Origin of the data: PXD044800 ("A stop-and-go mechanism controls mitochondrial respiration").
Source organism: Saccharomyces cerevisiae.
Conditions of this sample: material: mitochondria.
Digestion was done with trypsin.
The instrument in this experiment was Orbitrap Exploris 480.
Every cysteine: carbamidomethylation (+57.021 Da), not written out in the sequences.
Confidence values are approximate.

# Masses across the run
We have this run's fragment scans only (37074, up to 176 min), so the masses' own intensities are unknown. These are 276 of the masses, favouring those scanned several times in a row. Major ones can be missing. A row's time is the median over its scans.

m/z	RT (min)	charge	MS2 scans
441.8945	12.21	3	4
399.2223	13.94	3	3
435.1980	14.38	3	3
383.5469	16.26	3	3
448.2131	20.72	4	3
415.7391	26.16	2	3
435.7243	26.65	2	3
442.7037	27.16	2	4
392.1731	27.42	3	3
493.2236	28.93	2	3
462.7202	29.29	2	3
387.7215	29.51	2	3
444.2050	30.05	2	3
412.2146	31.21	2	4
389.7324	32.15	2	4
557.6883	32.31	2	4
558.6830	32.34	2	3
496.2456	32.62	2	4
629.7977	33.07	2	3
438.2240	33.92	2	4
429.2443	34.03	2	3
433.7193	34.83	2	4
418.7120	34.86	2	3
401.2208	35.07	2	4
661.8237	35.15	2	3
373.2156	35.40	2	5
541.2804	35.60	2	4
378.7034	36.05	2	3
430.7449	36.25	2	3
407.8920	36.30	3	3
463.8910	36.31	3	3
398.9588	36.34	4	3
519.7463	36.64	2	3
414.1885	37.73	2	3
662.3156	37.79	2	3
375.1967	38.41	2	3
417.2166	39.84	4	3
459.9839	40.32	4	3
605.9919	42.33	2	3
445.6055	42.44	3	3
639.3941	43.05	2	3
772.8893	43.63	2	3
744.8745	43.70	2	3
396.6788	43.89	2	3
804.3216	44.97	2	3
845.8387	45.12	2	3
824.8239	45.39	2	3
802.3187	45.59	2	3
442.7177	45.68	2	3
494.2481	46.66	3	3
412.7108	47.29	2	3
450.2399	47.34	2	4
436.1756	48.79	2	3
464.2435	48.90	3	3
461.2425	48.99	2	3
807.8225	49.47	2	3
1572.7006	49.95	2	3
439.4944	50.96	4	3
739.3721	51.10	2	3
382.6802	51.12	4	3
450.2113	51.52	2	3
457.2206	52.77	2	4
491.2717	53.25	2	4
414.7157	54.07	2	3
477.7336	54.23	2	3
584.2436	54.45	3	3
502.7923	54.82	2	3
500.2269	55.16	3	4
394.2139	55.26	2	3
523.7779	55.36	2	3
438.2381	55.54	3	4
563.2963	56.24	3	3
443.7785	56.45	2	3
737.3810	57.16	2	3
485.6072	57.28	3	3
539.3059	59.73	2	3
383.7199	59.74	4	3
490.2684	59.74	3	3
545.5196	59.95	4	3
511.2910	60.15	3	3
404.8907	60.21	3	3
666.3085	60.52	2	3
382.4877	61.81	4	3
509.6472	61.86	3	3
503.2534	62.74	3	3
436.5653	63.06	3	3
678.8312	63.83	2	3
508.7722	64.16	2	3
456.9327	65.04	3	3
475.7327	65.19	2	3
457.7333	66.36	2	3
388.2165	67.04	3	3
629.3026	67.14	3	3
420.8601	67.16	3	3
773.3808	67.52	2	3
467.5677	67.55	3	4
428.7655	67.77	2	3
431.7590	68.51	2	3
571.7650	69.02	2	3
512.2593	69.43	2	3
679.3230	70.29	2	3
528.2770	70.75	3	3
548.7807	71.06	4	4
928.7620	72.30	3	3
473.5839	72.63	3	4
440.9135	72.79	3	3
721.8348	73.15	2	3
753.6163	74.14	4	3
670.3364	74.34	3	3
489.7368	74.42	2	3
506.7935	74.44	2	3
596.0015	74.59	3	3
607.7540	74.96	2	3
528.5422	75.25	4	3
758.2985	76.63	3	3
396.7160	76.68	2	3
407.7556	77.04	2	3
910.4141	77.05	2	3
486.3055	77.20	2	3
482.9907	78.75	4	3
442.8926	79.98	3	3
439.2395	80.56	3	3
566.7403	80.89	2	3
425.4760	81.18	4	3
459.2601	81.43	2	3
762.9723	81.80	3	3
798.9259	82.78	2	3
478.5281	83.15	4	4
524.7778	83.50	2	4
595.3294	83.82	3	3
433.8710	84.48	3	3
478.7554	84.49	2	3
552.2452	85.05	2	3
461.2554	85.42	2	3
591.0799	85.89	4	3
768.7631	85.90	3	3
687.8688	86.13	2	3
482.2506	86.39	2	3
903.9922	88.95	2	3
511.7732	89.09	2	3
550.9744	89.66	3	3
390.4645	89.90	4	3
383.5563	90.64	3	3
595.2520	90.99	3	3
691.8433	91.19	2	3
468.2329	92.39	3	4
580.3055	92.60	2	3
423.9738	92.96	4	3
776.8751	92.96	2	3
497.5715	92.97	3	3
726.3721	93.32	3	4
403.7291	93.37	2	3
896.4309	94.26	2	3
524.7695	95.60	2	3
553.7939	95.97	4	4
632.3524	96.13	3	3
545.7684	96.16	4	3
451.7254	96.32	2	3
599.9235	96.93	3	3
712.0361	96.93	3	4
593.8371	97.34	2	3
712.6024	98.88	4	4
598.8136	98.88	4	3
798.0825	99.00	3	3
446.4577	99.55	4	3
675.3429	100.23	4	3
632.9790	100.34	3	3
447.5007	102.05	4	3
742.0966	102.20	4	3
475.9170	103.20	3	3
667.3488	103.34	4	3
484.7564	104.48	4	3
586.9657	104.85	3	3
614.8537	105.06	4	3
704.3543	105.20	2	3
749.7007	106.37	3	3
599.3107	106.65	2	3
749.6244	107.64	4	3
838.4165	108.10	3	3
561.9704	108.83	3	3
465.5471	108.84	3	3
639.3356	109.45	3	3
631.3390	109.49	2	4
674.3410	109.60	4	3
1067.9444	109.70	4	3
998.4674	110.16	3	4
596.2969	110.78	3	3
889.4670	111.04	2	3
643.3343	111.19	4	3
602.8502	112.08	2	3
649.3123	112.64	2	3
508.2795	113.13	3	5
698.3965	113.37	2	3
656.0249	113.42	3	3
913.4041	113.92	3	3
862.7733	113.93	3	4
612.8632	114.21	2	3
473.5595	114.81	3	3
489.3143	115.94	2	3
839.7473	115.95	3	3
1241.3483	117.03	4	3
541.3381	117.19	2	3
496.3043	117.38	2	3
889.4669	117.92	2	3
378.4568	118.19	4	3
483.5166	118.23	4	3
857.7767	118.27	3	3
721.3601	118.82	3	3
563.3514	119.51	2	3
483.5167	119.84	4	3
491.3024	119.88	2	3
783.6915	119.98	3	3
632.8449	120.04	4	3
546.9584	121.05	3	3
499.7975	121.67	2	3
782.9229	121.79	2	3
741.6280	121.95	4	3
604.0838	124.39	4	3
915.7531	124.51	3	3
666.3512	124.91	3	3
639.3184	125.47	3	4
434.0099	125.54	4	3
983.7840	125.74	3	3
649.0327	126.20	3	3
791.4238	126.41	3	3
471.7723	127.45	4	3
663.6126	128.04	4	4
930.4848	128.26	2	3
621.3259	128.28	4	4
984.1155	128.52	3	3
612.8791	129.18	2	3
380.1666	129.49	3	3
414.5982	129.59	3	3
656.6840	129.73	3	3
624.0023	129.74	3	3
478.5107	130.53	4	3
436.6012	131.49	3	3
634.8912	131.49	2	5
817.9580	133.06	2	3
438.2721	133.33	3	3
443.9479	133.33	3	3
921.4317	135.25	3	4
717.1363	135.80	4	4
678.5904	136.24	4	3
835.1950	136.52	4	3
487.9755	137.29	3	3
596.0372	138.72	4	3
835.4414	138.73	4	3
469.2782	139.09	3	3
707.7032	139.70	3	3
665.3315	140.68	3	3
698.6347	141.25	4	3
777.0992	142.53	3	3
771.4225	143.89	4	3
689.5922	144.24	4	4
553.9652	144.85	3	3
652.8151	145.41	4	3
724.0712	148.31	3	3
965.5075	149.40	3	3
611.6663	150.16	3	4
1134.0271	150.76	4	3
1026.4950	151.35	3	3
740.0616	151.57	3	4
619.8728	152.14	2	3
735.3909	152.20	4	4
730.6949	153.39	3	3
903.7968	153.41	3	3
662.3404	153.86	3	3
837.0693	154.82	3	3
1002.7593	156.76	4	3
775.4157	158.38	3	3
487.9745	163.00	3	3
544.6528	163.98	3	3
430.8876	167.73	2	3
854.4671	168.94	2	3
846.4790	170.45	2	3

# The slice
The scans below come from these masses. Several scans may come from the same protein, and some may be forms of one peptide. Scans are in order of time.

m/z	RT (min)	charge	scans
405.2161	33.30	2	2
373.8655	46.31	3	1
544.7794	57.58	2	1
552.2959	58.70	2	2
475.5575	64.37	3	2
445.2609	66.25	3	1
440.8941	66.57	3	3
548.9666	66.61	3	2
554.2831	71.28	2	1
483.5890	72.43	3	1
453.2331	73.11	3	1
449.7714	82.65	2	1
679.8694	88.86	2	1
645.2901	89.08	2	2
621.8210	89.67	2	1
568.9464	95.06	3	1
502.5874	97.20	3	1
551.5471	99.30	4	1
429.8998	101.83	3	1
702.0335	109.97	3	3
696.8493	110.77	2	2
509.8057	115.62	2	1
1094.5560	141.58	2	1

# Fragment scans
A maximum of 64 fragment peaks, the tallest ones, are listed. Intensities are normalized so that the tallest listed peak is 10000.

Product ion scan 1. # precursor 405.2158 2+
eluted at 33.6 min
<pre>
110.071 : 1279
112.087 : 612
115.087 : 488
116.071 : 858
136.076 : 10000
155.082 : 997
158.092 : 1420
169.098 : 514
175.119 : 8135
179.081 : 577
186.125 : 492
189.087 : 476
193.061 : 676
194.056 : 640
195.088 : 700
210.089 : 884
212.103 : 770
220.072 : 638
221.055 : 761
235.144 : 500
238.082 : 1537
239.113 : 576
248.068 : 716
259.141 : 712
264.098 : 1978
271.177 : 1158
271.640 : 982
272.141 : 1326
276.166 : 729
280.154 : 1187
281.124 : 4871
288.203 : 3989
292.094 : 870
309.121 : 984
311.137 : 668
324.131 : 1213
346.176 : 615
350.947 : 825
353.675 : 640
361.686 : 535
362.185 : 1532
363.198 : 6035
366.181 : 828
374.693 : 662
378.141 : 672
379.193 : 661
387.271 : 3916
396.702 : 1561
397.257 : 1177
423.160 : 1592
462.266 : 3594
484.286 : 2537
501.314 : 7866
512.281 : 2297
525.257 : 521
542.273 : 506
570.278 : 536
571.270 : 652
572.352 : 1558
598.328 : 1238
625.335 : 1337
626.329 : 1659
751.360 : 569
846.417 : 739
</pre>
Fragment matches: y1 175.119 | y3 387.271 | y4 501.314 | b3 309.121 | b4 423.160 | y1-NH3 158.092 | y4-NH3 484.286 | b2-H2O 194.056 | b3-NH3 292.094 | a3 281.124 | prec-NH3²⁺ 396.702 | immonium R-NH3 112.087
Best hit: ND(-h2o)PNIVR, probability 0.70 / something unlisted, probability 0.30
Source protein: Putative serine/threonine-protein kinase YPL150W (YPL150W, Q12152), if the peptide is right

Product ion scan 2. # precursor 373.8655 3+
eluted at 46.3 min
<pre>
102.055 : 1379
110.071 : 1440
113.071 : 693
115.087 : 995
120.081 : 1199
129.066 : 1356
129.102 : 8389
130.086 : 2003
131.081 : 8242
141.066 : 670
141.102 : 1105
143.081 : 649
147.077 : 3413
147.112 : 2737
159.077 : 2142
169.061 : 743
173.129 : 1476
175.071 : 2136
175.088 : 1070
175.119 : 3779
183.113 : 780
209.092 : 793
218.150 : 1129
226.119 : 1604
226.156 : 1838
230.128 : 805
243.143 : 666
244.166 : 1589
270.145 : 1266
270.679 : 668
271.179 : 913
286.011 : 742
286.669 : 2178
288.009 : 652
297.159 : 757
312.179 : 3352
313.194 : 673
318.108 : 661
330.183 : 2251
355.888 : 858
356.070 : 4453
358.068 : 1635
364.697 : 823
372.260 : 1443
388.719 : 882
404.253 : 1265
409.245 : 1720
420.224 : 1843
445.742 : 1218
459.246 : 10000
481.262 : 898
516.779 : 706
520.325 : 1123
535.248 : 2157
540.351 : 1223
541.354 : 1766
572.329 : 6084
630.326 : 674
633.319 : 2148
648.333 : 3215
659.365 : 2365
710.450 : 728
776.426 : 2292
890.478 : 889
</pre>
Fragment matches: y1 147.112 | y2 218.150 | y3 420.224 | y4 535.248 | y5 648.333 | y6 776.426 | y6²⁺ 388.719 | y7 890.478 | y7²⁺ 445.742 | y8²⁺ 481.262 | y9²⁺ 516.779 | b2 159.077 | y1-H2O 129.102 | y1-NH3 130.086 | y5-H2O 630.326 | b2-H2O 141.066 | a2 131.081
Best hit: SAANKLDW(ox)AK, probability 0.90
Source protein: ATP synthase subunit d, mitochondrial (ATP7, P30902)

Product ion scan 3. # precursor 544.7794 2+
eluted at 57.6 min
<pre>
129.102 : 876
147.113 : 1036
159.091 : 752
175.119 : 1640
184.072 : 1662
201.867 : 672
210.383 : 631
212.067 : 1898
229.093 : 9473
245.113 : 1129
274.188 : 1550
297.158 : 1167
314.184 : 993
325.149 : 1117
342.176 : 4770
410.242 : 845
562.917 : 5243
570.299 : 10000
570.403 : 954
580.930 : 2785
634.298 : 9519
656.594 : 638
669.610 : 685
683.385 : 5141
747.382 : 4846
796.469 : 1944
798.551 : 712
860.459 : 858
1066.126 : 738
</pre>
Fragment matches: y1 175.119 | y5 634.298 | y6 747.382 | y7 860.459 | b2 229.093 | b3 342.176 | y5-CH4SO 570.299 | y6-CH4SO 683.385 | y7-CH4SO 796.469 | b2-NH3 212.067 | b3-NH3 325.149 | a3 314.184
Best hit: NNILPNTM(ox)R, probability 0.99
Source protein: Mitochondrial translation factor ATP22 (ATP22, P50273)

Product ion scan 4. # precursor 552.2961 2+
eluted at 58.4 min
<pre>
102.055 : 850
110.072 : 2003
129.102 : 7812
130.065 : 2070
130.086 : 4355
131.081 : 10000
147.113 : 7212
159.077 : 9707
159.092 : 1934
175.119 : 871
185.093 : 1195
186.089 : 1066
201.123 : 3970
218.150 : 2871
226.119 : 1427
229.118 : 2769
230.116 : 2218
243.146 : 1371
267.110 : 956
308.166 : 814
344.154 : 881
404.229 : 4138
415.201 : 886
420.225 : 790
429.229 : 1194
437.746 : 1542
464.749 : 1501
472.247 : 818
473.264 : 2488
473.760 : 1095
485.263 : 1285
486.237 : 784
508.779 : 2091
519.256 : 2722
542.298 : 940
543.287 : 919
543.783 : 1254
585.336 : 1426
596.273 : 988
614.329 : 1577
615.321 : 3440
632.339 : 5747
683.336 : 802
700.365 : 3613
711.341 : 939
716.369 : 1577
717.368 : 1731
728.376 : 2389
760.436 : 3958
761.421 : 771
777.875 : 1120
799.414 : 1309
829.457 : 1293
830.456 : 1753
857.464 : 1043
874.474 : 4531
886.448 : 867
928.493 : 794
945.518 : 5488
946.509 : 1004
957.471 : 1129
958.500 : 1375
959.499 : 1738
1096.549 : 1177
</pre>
Compared with scan 2, the neutral mass is about 16.00 Da lighter. Shared peaks include scan 2's b2, y1 and y2. Moved by the same mass: scan 2's y3 to 404.229, y4 to 519.256, y5 to 632.339, y6 to 760.436, y7 to 874.474.
Fragment matches: y1 147.113 | y2 218.150 | y3 404.229 | y4 519.256 | y5 632.339 | y6 760.436 | y7 874.474 | y7²⁺ 437.746 | y8 945.518 | y8²⁺ 473.264 | y9²⁺ 508.779 | b2 159.077 | b3 230.116 | b4 344.154 | b5 472.247 | b6 585.336 | b7 700.365 | b8 886.448 | b9 957.471 | y1-H2O 129.102 | y1-NH3 130.086 | y2-NH3 201.123 | y5-H2O 614.329 | y5-NH3 615.321 | y5-NH3²⁺ 308.166 | y7-NH3 857.464 | y7-NH3²⁺ 429.229 | y8-NH3 928.493 | y8-NH3²⁺ 464.749 | b7-NH3 683.336 | a2 131.081 | prec-H2O²⁺ 543.287 | prec-NH3²⁺ 543.783 | int. AN 186.089 | int. LD 229.118 | int. NK 243.146 | int. LDW 415.201 | int. LDWA 486.237 | immonium W 159.092
Best hit: SAANKLDWAK, probability 0.99
Source protein: ATP synthase subunit d, mitochondrial (ATP7, P30902)

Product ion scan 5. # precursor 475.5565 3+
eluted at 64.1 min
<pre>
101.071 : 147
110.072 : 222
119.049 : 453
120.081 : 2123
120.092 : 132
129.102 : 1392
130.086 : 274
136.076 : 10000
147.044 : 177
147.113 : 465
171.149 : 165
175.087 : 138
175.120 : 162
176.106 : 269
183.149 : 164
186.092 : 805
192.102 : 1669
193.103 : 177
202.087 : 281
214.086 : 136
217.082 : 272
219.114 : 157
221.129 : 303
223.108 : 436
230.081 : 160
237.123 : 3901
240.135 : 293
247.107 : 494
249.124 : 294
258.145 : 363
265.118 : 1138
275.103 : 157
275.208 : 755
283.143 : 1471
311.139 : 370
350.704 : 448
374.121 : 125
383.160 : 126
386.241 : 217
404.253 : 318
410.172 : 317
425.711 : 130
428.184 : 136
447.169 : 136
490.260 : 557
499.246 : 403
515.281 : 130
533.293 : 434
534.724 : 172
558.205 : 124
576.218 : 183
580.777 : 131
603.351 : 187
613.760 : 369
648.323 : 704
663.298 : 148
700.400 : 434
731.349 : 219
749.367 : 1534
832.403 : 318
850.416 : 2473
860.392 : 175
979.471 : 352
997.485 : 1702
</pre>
Fragment matches: y1 147.113 | y2 275.208 | y3 404.253 | y4 533.293 | y5 648.323 | y6 749.367 | y7 850.416 | y7²⁺ 425.711 | y8 997.485 | y8²⁺ 499.246 | y9²⁺ 580.777 | b2 265.118 | b3 428.184 | y1-H2O 129.102 | y1-NH3 130.086 | y3-H2O 386.241 | y4-H2O 515.281 | y4-H2O²⁺ 258.145 | y7-H2O 832.403 | y8-H2O 979.471 | b2-H2O 247.107 | b3-H2O 410.172 | a2 237.123 | int. TD 217.082 | int. FT-CO 221.129 | int. FT 249.124 | int. YF-CO 283.143 | int. YF 311.139 | int. DEE 374.121 | int. TTDE 447.169 | immonium F 120.081 | immonium Y 136.076
Best hit: YTYFTTDEEKK, probability 0.99
Source protein: Mitochondrial pyruvate carrier 1 (MPC1, P53157)

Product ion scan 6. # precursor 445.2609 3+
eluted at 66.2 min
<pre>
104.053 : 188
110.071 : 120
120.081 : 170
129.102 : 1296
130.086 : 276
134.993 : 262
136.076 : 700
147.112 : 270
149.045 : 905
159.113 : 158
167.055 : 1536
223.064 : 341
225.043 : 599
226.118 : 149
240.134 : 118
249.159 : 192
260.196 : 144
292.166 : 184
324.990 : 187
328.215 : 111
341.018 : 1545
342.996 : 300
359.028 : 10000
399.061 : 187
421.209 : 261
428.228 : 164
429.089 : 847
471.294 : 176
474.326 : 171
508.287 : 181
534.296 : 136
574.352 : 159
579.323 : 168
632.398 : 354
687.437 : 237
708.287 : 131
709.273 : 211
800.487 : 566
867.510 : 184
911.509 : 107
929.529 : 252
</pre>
Fragment matches: y1 147.112 | y2 260.196 | y4 474.326 | y6 632.398 | y8 800.487 | y9 929.529 | b4 534.296 | y1-H2O 129.102 | y1-NH3 130.086 | y9-H2O 911.509 | a2 249.159 | immonium Y 136.076
Best hit: IYKEPASATLIK, probability 0.90
Source protein: Mitochondrial carrier protein LEU5 (LEU5, P38702)

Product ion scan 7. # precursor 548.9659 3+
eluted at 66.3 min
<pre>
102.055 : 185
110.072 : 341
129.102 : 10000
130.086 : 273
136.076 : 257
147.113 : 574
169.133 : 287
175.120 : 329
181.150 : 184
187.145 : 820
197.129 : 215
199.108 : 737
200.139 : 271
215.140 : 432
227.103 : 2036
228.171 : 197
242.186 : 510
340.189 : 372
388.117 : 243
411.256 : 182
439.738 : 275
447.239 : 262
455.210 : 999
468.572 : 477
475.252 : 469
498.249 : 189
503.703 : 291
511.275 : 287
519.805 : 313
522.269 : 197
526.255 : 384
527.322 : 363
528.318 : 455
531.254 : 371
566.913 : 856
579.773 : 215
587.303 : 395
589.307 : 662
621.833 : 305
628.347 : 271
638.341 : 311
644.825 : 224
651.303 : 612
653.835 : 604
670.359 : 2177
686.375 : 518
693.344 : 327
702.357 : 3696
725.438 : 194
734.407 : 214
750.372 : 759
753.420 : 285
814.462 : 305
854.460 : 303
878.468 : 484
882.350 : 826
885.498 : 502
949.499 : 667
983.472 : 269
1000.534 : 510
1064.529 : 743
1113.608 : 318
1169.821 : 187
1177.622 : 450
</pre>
Fragment matches: y1 147.113 | y4 522.269 | y5 651.303 | y6 750.372 | y7 878.468 | y7²⁺ 439.738 | y8 949.499 | y8²⁺ 475.252 | y9 1064.529 | y10 1177.622 | y10²⁺ 589.307 | y11²⁺ 653.835 | y12²⁺ 702.357 | y12³⁺ 468.572 | y13³⁺ 511.275 | b2 242.186 | y1-H2O 129.102 | y1-NH3 130.086 | y2-H2O 228.171 | y5-CH4SO 587.303 | y6-CH4SO 686.375 | y9-CH4SO 1000.534 | y11-CH4SO²⁺ 621.833 | y11-H2O²⁺ 644.825 | y12-CH4SO²⁺ 670.359 | y12-H2O²⁺ 693.344 | b6-NH3²⁺ 340.189 | int. PEIDA 526.255 | immonium E 102.055
Best hit: IKPEIDAKVEEM(ox)VK, probability 0.99
Source protein: ATP synthase subunit d, mitochondrial (ATP7, P30902)

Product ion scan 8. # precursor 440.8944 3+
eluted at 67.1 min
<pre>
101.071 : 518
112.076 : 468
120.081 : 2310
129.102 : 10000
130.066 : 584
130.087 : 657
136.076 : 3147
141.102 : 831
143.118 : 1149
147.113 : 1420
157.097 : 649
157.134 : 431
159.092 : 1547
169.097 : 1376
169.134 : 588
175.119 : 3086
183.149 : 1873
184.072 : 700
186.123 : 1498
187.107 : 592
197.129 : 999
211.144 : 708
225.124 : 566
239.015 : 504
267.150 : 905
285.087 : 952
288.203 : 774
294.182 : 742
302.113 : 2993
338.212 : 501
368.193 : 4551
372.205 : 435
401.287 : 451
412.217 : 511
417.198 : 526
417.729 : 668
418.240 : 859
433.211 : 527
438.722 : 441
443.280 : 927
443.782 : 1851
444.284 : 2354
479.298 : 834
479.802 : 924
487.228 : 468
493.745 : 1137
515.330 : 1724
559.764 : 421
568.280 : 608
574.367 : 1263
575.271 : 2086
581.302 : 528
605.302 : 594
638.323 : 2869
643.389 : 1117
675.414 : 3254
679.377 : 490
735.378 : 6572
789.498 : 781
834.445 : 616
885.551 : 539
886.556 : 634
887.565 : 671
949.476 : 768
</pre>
Fragment matches: y1 175.119 | y3 418.240 | y4 581.302 | y5 638.323 | y6 735.378 | y6²⁺ 368.193 | y7 834.445 | y7²⁺ 417.729 | y8 949.476 | y9²⁺ 568.280 | b2 186.123 | b3 372.205 | b4 487.228 | y9-NH3²⁺ 559.764 | b2-NH3 169.097 | immonium Y 136.076 | immonium W 159.092
Best hit: GKWDVPGYKDR, probability 0.99
Source protein: ATP synthase subunit d, mitochondrial (ATP7, P30902)
Probably mixed in: M(ox)TIAPITGTIKR [z=3] - b4 433.211 | y5 574.367 | y6 675.414 | y8 885.551

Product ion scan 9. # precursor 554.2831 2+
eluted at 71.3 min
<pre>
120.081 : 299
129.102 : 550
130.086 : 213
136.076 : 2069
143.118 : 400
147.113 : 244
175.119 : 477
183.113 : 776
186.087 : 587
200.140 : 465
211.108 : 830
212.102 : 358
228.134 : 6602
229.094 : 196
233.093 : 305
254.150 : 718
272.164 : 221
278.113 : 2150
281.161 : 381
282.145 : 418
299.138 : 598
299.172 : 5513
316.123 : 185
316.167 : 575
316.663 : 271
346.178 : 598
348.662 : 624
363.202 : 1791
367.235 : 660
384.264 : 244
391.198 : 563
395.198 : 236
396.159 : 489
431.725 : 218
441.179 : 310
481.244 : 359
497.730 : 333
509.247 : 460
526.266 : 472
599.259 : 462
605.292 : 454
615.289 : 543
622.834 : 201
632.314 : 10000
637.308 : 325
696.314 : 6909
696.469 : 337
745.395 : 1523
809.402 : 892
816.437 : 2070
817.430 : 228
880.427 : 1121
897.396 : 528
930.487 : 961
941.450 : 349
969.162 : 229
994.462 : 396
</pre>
Fragment matches: y1 175.119 | y4 599.259 | y5 696.314 | y5²⁺ 348.662 | y6 809.402 | y7 880.427 | y8 994.462 | b2 228.134 | b3 299.172 | y5-CH4SO 632.314 | y5-CH4SO²⁺ 316.663 | y6-CH4SO 745.395 | y7-CH4SO 816.437 | b2-NH3 211.108 | b3-H2O 281.161 | b3-NH3 282.145 | a2 200.140 | int. NA 186.087 | int. PN 212.102 | int. NY 278.113 | immonium Y 136.076
Best hit: LNALPNYM(ox)R, probability 0.99
Source protein: Small ribosomal subunit protein uS14m (MRP2, P10663)

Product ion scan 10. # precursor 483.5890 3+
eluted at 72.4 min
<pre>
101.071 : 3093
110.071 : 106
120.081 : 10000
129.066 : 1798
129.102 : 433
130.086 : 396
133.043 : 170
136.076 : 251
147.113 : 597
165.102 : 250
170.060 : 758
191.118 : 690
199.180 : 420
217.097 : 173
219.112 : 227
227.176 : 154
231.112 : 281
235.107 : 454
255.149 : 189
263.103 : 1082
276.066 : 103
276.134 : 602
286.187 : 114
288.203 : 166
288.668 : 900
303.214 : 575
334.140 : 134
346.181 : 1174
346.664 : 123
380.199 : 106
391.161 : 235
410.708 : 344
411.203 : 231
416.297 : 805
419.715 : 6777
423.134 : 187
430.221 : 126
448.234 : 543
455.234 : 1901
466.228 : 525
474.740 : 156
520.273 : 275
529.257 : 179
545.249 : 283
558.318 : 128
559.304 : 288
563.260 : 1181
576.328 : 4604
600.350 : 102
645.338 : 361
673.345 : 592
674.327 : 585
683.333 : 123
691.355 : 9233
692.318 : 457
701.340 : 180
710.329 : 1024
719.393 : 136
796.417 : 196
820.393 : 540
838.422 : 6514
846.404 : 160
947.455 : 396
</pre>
Fragment matches: y1 147.113 | y5 645.338 | y6²⁺ 380.199 | y7 846.404 | y8 947.455 | b2 227.176 | y1-H2O 129.102 | y1-NH3 130.086 | y9-H2O²⁺ 529.257 | b6-NH3 673.345 | a2 199.180 | immonium Q 101.071 | immonium H 110.071 | immonium F 120.081 | immonium Y 136.076
Best hit: ILFQTSNPHYTK, probability 0.99
Source protein: Mitochondrial carrier protein LEU5 (LEU5, P38702)

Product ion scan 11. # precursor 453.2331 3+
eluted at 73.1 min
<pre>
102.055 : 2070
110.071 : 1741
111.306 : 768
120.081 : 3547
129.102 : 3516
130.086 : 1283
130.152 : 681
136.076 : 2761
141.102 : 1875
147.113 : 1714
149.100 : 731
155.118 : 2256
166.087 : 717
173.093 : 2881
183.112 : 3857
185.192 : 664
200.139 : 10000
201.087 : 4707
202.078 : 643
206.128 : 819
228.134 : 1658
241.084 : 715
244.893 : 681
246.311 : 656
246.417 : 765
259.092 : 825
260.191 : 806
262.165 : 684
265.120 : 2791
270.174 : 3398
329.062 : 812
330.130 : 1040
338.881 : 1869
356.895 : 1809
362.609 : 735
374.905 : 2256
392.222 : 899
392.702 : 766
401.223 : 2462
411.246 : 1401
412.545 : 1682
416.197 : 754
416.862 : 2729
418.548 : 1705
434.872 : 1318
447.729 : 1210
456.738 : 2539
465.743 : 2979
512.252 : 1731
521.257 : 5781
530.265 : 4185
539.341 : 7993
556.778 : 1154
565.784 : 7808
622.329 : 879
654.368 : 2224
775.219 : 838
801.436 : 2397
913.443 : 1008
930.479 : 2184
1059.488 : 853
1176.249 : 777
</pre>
Fragment matches: y1 147.113 | y4 539.341 | y4²⁺ 270.174 | y5 654.368 | y6 801.436 | y6²⁺ 401.223 | y7 930.479 | y7²⁺ 465.743 | y8²⁺ 530.265 | y9²⁺ 565.784 | y10²⁺ 622.329 | b2 228.134 | y1-H2O 129.102 | y1-NH3 130.086 | y7-H2O²⁺ 456.738 | y8-H2O²⁺ 521.257 | y9-H2O²⁺ 556.778 | a2 200.139 | int. AE-CO 173.093 | int. AE 201.087 | int. EE-H2O 241.084 | int. EE 259.092 | int. AEE 330.130 | immonium E 102.055 | immonium H 110.071 | immonium F 120.081
Best hit: NLAEEFDHRVK, probability 0.99
Source protein: Mitochondrial import inner membrane translocase subunit TIM50 (TIM50, Q02776)

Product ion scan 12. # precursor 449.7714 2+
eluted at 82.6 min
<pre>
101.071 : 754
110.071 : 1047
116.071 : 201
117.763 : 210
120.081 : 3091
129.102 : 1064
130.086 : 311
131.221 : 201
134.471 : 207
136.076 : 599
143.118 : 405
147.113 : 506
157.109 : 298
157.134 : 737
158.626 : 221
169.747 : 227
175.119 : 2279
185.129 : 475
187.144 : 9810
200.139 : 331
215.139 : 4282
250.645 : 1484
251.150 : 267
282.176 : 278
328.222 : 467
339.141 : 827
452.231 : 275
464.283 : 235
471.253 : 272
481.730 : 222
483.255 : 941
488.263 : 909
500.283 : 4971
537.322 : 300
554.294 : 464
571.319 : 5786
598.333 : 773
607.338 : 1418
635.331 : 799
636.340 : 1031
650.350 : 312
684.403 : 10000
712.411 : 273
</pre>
Fragment matches: y1 175.119 | y4 500.283 | y4²⁺ 250.645 | y5 571.319 | y6 684.403 | b2 215.139 | b3 328.222 | y1-H2O 157.109 | y4-NH3 483.255 | y5-NH3 554.294 | a2 187.144 | int. IA-CO 157.134 | int. IA 185.129
Best hit: TLIAPLDR, probability 0.98
Source protein: Mitochondrial carrier protein LEU5 (LEU5, P38702)

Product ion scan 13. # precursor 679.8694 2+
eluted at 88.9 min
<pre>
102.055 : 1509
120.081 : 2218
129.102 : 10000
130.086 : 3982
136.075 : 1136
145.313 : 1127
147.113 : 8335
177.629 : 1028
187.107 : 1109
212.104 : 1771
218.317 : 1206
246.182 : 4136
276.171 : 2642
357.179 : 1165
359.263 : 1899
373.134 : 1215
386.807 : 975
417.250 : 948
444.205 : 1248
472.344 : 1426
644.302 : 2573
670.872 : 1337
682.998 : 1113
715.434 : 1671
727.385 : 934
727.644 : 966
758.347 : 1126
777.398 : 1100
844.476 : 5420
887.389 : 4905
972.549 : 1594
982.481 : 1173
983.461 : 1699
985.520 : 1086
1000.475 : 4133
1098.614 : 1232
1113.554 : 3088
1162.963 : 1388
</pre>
Fragment matches: y1 147.113 | y2 246.182 | y3 359.263 | y4 472.344 | y6 715.434 | y7 844.476 | b5 644.302 | b6 758.347 | b7 887.389 | b7²⁺ 444.205 | b8 1000.475 | b9 1113.554 | y1-H2O 129.102 | y1-NH3 130.086 | a2 212.104 | prec-H2O²⁺ 670.872 | int. FK 276.171 | int. NEI 357.179 | int. ENE 373.134 | immonium E 102.055 | immonium F 120.081
Best hit: (pyro)-QQFKENEILVK, probability 0.99
Source protein: Small ribosomal subunit protein uS14m (MRP2, P10663)

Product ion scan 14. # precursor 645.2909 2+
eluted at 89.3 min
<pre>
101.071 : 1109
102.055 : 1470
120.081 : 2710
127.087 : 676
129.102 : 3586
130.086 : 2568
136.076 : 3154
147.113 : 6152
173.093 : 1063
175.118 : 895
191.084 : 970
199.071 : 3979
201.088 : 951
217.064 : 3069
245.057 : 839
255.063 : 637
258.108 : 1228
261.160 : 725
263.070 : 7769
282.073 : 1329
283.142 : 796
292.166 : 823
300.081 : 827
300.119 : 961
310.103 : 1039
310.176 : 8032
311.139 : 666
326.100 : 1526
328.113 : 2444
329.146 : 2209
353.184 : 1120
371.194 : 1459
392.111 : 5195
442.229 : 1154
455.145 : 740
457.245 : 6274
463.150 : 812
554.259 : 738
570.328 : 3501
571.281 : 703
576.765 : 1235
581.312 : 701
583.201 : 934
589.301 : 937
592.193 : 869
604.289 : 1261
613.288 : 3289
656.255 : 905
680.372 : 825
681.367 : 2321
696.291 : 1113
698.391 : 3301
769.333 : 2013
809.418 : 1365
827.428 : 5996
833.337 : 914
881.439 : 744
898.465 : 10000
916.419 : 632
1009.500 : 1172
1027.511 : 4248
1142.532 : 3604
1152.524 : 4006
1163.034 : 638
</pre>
Fragment matches: y1 147.113 | y2 310.176 | y3 457.245 | y4 570.328 | y5 698.391 | y6 827.428 | y7 898.465 | y8 1027.511 | y9 1142.532 | b2 263.070 | b3 392.111 | b4 463.150 | b5 592.193 | b7 833.337 | y1-H2O 129.102 | y1-NH3 130.086 | y2-H2O 292.166 | y5-NH3 681.367 | y6-H2O 809.418 | y7-NH3 881.439 | y8-H2O 1009.500 | b2-CH4SO 199.071 | b2-H2O 245.057 | b3-CH4SO 328.113 | b6-CH4SO 656.255 | b7-CH4SO 769.333 | prec-CH4SO²⁺ 613.288 | int. EA-CO 173.093 | int. EA 201.088 | int. EQ 258.108 | int. LF 261.160 | int. FY-CO 283.142 | int. FY 311.139 | int. AEQ 329.146 | int. EQL-H2O 353.184 | int. EQL 371.194 | int. AEQL 442.229 | immonium Q 101.071 | immonium E 102.055 | immonium F 120.081 | immonium Y 136.076
Best hit: M(ox)DEAEQLFYK, probability 0.99
Source protein: ATP synthase subunit gamma, mitochondrial (ATP3, P38077)

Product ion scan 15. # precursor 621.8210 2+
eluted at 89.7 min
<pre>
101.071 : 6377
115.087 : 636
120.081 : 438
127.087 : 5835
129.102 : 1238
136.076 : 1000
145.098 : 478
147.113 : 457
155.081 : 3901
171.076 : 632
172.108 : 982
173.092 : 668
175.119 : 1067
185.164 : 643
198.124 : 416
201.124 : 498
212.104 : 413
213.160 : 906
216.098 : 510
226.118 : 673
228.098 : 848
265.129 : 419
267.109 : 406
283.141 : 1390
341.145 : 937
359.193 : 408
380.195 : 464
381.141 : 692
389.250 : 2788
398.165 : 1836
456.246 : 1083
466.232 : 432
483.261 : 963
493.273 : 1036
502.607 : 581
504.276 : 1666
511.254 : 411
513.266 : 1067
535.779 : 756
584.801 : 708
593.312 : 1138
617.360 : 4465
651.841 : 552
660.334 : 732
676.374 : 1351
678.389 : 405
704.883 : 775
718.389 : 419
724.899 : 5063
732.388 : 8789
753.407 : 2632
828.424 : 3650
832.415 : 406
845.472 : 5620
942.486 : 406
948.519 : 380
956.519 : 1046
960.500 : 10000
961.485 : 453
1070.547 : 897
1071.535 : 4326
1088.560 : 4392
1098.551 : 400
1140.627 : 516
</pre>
Fragment matches: y1 175.119 | y3 389.250 | y4 504.276 | y5 617.360 | y6 732.388 | y7 845.472 | y8 960.500 | y9 1088.560 | y10²⁺ 593.312 | b2 155.081 | b3 283.141 | b4 398.165 | b5 511.254 | y8-H2O 942.486 | y9-H2O 1070.547 | y9-NH3 1071.535 | y9-H2O²⁺ 535.779 | y10-NH3²⁺ 584.801 | b3-H2O 265.129 | b4-NH3 381.141 | a2 127.087 | int. PQ-CO 198.124 | int. PQ 226.118 | int. PQD 341.145 | immonium Q 101.071
Best hit: GPQDIDLDTIR, probability 0.99
Source protein: Mitochondrial inner membrane i-AAA protease supercomplex subunit MGR1 (MGR1, P25573)

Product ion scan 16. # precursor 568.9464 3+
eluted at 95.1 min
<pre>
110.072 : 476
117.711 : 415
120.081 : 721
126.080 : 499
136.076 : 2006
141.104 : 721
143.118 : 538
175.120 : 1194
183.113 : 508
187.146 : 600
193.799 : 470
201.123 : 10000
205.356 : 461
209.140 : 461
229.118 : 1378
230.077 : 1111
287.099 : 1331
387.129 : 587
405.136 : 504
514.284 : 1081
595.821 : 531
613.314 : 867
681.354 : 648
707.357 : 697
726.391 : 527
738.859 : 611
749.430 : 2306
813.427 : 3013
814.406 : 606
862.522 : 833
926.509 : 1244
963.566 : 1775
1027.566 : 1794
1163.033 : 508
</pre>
Fragment matches: y1 175.120 | y4 613.314 | y5 726.391 | y6 813.427 | y7 926.509 | y8 1027.566 | y8²⁺ 514.284 | y9²⁺ 595.821 | y11²⁺ 681.354 | y12²⁺ 738.859 | b2 229.118 | y6-CH4SO 749.430 | y8-CH4SO 963.566 | a2 201.123 | int. DN 230.077 | int. DNG 287.099 | immonium Y 136.076
Best hit: DIDNGYTLSLM(ox)YKR, probability 0.99
Source protein: Mitochondrial import inner membrane translocase subunit TIM50 (TIM50, Q02776)

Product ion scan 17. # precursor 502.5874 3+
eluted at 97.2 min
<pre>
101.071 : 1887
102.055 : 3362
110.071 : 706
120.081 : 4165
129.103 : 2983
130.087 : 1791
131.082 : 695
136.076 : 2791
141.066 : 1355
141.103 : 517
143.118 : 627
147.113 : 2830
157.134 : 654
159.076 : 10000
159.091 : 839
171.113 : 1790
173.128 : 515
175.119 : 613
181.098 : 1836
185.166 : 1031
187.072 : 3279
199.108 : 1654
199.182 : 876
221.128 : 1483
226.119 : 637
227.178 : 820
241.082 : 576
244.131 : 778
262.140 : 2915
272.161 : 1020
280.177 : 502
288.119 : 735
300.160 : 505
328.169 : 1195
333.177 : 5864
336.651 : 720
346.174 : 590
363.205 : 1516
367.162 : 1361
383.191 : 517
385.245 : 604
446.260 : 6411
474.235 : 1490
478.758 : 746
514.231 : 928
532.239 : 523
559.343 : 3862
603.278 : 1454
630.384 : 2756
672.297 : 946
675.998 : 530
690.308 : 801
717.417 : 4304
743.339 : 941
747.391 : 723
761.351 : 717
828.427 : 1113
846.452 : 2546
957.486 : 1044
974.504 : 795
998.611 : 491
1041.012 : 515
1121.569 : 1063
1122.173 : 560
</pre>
Fragment matches: y1 147.113 | y2 262.140 | y3 333.177 | y4 446.260 | y5 559.343 | y5²⁺ 280.177 | y6 630.384 | y7 717.417 | y8 846.452 | y9 974.504 | y10 1121.569 | b2 187.072 | b5 532.239 | y1-H2O 129.103 | y1-NH3 130.087 | y2-H2O 244.131 | y9-NH3 957.486 | y9-H2O²⁺ 478.758 | b4-H2O 367.162 | b5-H2O 514.231 | a2 159.076 | int. PT-CO 171.113 | int. PT-H2O 181.098 | int. PT 199.108 | int. SAL 272.161 | int. ESA 288.119 | int. PTF 346.174 | int. SALI 385.245 | int. PTFQ 474.235 | int. PTFQE 603.278 | int. PTFQES 690.308 | immonium Q 101.071 | immonium E 102.055 | immonium F 120.081
Best hit: DAPTFQESALIADK, probability 0.99
Source protein: ATP synthase subunit gamma, mitochondrial (ATP3, P38077)

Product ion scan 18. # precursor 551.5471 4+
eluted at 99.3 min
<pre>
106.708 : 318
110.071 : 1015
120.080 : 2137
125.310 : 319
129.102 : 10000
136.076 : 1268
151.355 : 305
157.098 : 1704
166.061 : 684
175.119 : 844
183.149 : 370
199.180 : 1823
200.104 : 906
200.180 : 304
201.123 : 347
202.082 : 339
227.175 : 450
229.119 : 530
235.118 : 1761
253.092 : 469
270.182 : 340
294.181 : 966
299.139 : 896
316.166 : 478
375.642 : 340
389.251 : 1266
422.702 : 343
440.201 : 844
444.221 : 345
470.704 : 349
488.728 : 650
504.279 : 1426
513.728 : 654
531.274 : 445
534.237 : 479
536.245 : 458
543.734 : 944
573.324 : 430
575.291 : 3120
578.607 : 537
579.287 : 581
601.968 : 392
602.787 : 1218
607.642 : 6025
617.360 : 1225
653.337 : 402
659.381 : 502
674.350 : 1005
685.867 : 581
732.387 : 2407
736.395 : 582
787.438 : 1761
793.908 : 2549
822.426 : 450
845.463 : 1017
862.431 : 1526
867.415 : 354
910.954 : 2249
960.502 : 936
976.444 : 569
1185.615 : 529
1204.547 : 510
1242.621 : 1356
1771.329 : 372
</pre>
Relative to scan 15, the neutral mass is about 960.53 Da heavier. Shared peaks include scan 15's y1, y3, y4, y5, y6, y7 and y8.
Fragment matches: y1 175.119 | y3 389.251 | y4 504.279 | y5 617.360 | y6 732.387 | y7 845.463 | y8 960.502 | y10 1185.615 | y11 1242.621 | y12²⁺ 685.867 | y15²⁺ 862.431 | y15³⁺ 575.291 | y16²⁺ 910.954 | y16³⁺ 607.642 | b2 157.098 | b3 270.182 | b14²⁺ 736.395 | b15²⁺ 793.908 | a2 129.102 | int. IL-CO 199.180 | int. DI-CO 201.123 | int. IL 227.175 | int. DI 229.119 | int. PH 235.118 | int. HD 253.092 | int. PHDTK 579.287 | immonium H 110.071
Best hit: GVILPHDTKGPQDIDLDTIR, probability 0.99
Source protein: Mitochondrial inner membrane i-AAA protease supercomplex subunit MGR1 (MGR1, P25573)

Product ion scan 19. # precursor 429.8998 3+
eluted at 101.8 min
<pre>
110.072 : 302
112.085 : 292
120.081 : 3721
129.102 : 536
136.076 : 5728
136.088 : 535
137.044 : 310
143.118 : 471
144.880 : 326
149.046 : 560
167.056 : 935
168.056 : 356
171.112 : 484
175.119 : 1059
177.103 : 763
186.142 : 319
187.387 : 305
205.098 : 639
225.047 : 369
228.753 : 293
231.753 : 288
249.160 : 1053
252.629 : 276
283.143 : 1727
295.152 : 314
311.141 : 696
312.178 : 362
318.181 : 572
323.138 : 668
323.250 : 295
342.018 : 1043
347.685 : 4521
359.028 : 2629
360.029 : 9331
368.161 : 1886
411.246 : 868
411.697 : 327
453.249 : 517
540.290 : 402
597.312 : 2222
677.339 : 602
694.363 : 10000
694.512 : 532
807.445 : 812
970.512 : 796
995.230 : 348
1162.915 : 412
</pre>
Fragment matches: y1 175.119 | y2 312.178 | y3 411.246 | y4 540.290 | y5 597.312 | y6 694.363 | y6²⁺ 347.685 | y7 807.445 | y8 970.512 | b2 171.112 | b3 318.181 | y2-NH3 295.152 | y6-NH3 677.339 | a2 143.118 | int. GF-CO 177.103 | int. GF 205.098 | int. FY-CO 283.143 | int. FY 311.141 | int. GFY 368.161 | immonium H 110.072 | immonium F 120.081 | immonium Y 136.076
Best hit: IGFYLPGEVHR, probability 0.99
Source protein: Mitochondrial translation factor ATP22 (ATP22, P50273)

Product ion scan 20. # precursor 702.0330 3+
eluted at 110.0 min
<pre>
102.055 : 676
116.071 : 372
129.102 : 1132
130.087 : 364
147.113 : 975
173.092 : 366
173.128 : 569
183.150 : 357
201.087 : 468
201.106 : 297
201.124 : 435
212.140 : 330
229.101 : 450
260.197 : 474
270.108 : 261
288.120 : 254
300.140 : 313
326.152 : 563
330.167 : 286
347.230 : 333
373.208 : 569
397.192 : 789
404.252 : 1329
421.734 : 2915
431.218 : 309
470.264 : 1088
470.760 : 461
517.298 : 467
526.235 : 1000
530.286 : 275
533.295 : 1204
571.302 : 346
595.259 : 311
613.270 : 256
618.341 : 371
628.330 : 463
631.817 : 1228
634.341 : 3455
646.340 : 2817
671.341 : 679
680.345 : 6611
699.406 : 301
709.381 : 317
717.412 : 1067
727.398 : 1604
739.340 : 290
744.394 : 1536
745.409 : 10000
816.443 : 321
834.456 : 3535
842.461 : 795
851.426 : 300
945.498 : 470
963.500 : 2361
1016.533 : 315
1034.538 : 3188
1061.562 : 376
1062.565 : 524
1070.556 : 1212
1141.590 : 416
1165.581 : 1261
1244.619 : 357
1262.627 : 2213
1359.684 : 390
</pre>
Fragment matches: y1 147.113 | y6 745.409 | y6²⁺ 373.208 | y7 816.443 | b9²⁺ 530.286 | b12 1359.684 | b12²⁺ 680.345 | b13²⁺ 744.394 | y1-H2O 129.102 | y1-NH3 130.087 | y6-H2O 727.398 | y10-NH3 1141.590 | y10-NH3²⁺ 571.302 | b12-H2O²⁺ 671.341 | immonium E 102.055
Best hit: VYIM(ox)KHASINDAKQENVK, probability 0.80 / something unlisted, probability 0.20
Source protein: Superkiller protein 3 (SKI3, P17883), if the peptide is right

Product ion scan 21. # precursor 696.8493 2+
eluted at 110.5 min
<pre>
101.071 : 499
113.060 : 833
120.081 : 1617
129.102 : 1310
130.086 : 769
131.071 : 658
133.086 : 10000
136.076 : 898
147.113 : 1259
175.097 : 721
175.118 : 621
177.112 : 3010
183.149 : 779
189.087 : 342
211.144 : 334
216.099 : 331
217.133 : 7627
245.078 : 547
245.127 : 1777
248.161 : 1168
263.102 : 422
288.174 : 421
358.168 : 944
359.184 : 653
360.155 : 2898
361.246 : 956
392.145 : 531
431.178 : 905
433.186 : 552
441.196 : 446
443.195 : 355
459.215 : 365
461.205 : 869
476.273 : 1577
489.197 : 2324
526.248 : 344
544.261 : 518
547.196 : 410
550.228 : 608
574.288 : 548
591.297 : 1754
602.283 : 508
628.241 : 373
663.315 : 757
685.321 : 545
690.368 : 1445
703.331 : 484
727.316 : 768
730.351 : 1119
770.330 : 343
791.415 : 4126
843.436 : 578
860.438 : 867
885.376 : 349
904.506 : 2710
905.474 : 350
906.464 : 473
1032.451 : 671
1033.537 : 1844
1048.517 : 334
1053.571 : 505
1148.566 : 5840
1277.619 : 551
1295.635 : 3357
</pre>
Fragment matches: y1 147.113 | y2 248.161 | y3 361.246 | y4 476.273 | y5 591.297 | y6 690.368 | y7 791.415 | y8 904.506 | y9 1033.537 | y10 1148.566 | y11 1295.635 | b2 245.127 | b3 360.155 | b4 489.197 | b5 602.283 | b6 703.331 | b9 1032.451 | y1-H2O 129.102 | y1-NH3 130.086 | y11-H2O 1277.619 | b6-H2O 685.321 | a2 217.133 | a4 461.205 | a5 574.288 | int. DE 245.078 | int. FD 263.102 | int. FDE 392.145 | int. TVDD 431.178 | immonium F 120.081
Best hit: PFDELTVDDLTK, probability 0.99
Source protein: ATP synthase subunit d, mitochondrial (ATP7, P30902)

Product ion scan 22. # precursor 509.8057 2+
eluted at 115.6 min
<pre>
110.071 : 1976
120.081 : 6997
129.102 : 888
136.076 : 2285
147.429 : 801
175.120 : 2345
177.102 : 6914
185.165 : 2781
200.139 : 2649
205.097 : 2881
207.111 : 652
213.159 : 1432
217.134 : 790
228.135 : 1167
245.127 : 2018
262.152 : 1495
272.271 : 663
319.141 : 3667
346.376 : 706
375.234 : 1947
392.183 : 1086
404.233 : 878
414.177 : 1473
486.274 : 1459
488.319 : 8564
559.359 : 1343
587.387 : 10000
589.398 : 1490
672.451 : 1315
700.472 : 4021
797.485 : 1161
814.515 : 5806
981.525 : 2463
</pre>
Fragment matches: y1 175.120 | y2 262.152 | y3 375.234 | y4 488.319 | y5 587.387 | y6 700.472 | y7 814.515 | b2 205.097 | b3 319.141 | y2-NH3 245.127 | y7-NH3 797.485 | a2 177.102 | int. LV-CO 185.165 | int. NL-CO 200.139 | int. LV 213.159 | int. NL 228.135 | immonium F 120.081
Best hit: GFNLVLISR, probability 0.99
Source protein: Very-long-chain 3-oxoacyl-CoA reductase (IFA38, P38286) (or a close relative)

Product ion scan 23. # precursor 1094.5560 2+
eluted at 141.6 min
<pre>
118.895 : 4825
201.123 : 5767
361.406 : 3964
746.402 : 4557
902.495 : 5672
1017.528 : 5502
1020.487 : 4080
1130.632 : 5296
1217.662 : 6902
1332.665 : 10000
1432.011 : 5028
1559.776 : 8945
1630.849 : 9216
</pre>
Fragment matches: y6 746.402 | y8 902.495 | y9 1017.528 | y12 1332.665 | y14 1559.776 | y15 1630.849 | b2 201.123
Best hit: SLEDLANLDSLDGVDTELIR, probability 0.90
Source protein: Inner membrane assembly complex subunit 17 (INA17, Q02888)

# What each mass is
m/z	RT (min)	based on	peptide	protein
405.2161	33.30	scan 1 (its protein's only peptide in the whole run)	ND(-h2o)PNIVR (uncertain)	YPL150W, if the peptide is right (rests on one peptide)
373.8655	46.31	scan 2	SAANKLDW(ox)AK	ATP7
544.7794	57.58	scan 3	NNILPNTM(ox)R	ATP22
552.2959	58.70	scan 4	SAANKLDWAK	ATP7
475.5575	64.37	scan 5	YTYFTTDEEKK	MPC1
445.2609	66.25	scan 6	IYKEPASATLIK	LEU5
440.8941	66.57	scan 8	GKWDVPGYKDR	ATP7
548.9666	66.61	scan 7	IKPEIDAKVEEM(ox)VK	ATP7
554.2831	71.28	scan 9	LNALPNYM(ox)R	MRP2
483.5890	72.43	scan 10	ILFQTSNPHYTK	LEU5
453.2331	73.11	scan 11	NLAEEFDHRVK	TIM50
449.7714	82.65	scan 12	TLIAPLDR	LEU5
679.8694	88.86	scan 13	(pyro)-QQFKENEILVK	MRP2
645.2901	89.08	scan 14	M(ox)DEAEQLFYK	ATP3
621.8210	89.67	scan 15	GPQDIDLDTIR	MGR1
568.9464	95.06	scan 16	DIDNGYTLSLM(ox)YKR	TIM50
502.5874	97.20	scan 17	DAPTFQESALIADK	ATP3
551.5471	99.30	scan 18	GVILPHDTKGPQDIDLDTIR	MGR1
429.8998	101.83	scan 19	IGFYLPGEVHR	ATP22
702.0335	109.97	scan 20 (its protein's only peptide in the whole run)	VYIM(ox)KHASINDAKQENVK (uncertain)	SKI3, if the peptide is right (rests on one peptide)
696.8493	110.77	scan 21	PFDELTVDDLTK	ATP7
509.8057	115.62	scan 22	GFNLVLISR	IFA38 (or a close relative)
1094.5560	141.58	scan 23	SLEDLANLDSLDGVDTELIR	INA17

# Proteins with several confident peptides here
- Scans 2, 4, 7, 8 and 21: 4 peptides of ATP synthase subunit d, mitochondrial (ATP7, P30902). These scans cover residues 6-15, 130-155 and 157-167 of its 174 residues.
- Scans 3 and 19: 2 peptides of Mitochondrial translation factor ATP22 (ATP22, P50273). These scans cover residues 146-156 and 431-439 of its 684 residues.
- Scans 6, 10 and 12: 3 peptides of Mitochondrial carrier protein LEU5 (LEU5, P38702). These scans cover residues 49-56, 59-70 and 178-189 of its 357 residues.
- Scans 9 and 13: 2 peptides of Small ribosomal subunit protein uS14m (MRP2, P10663). These scans cover residues 29-39 and 62-70 of its 115 residues.
- Scans 11 and 16: 2 peptides of Mitochondrial import inner membrane translocase subunit TIM50 (TIM50, Q02776). These scans cover residues 146-159 and 350-360 of its 476 residues.
- Scans 14 and 17: 2 peptides of ATP synthase subunit gamma, mitochondrial (ATP3, P38077). These scans cover residues 77-86 and 169-182 of its 311 residues.
- Scans 15 and 18: 2 peptides of Mitochondrial inner membrane i-AAA protease supercomplex subunit MGR1 (MGR1, P25573). These scans cover residues 346-365 of its 417 residues.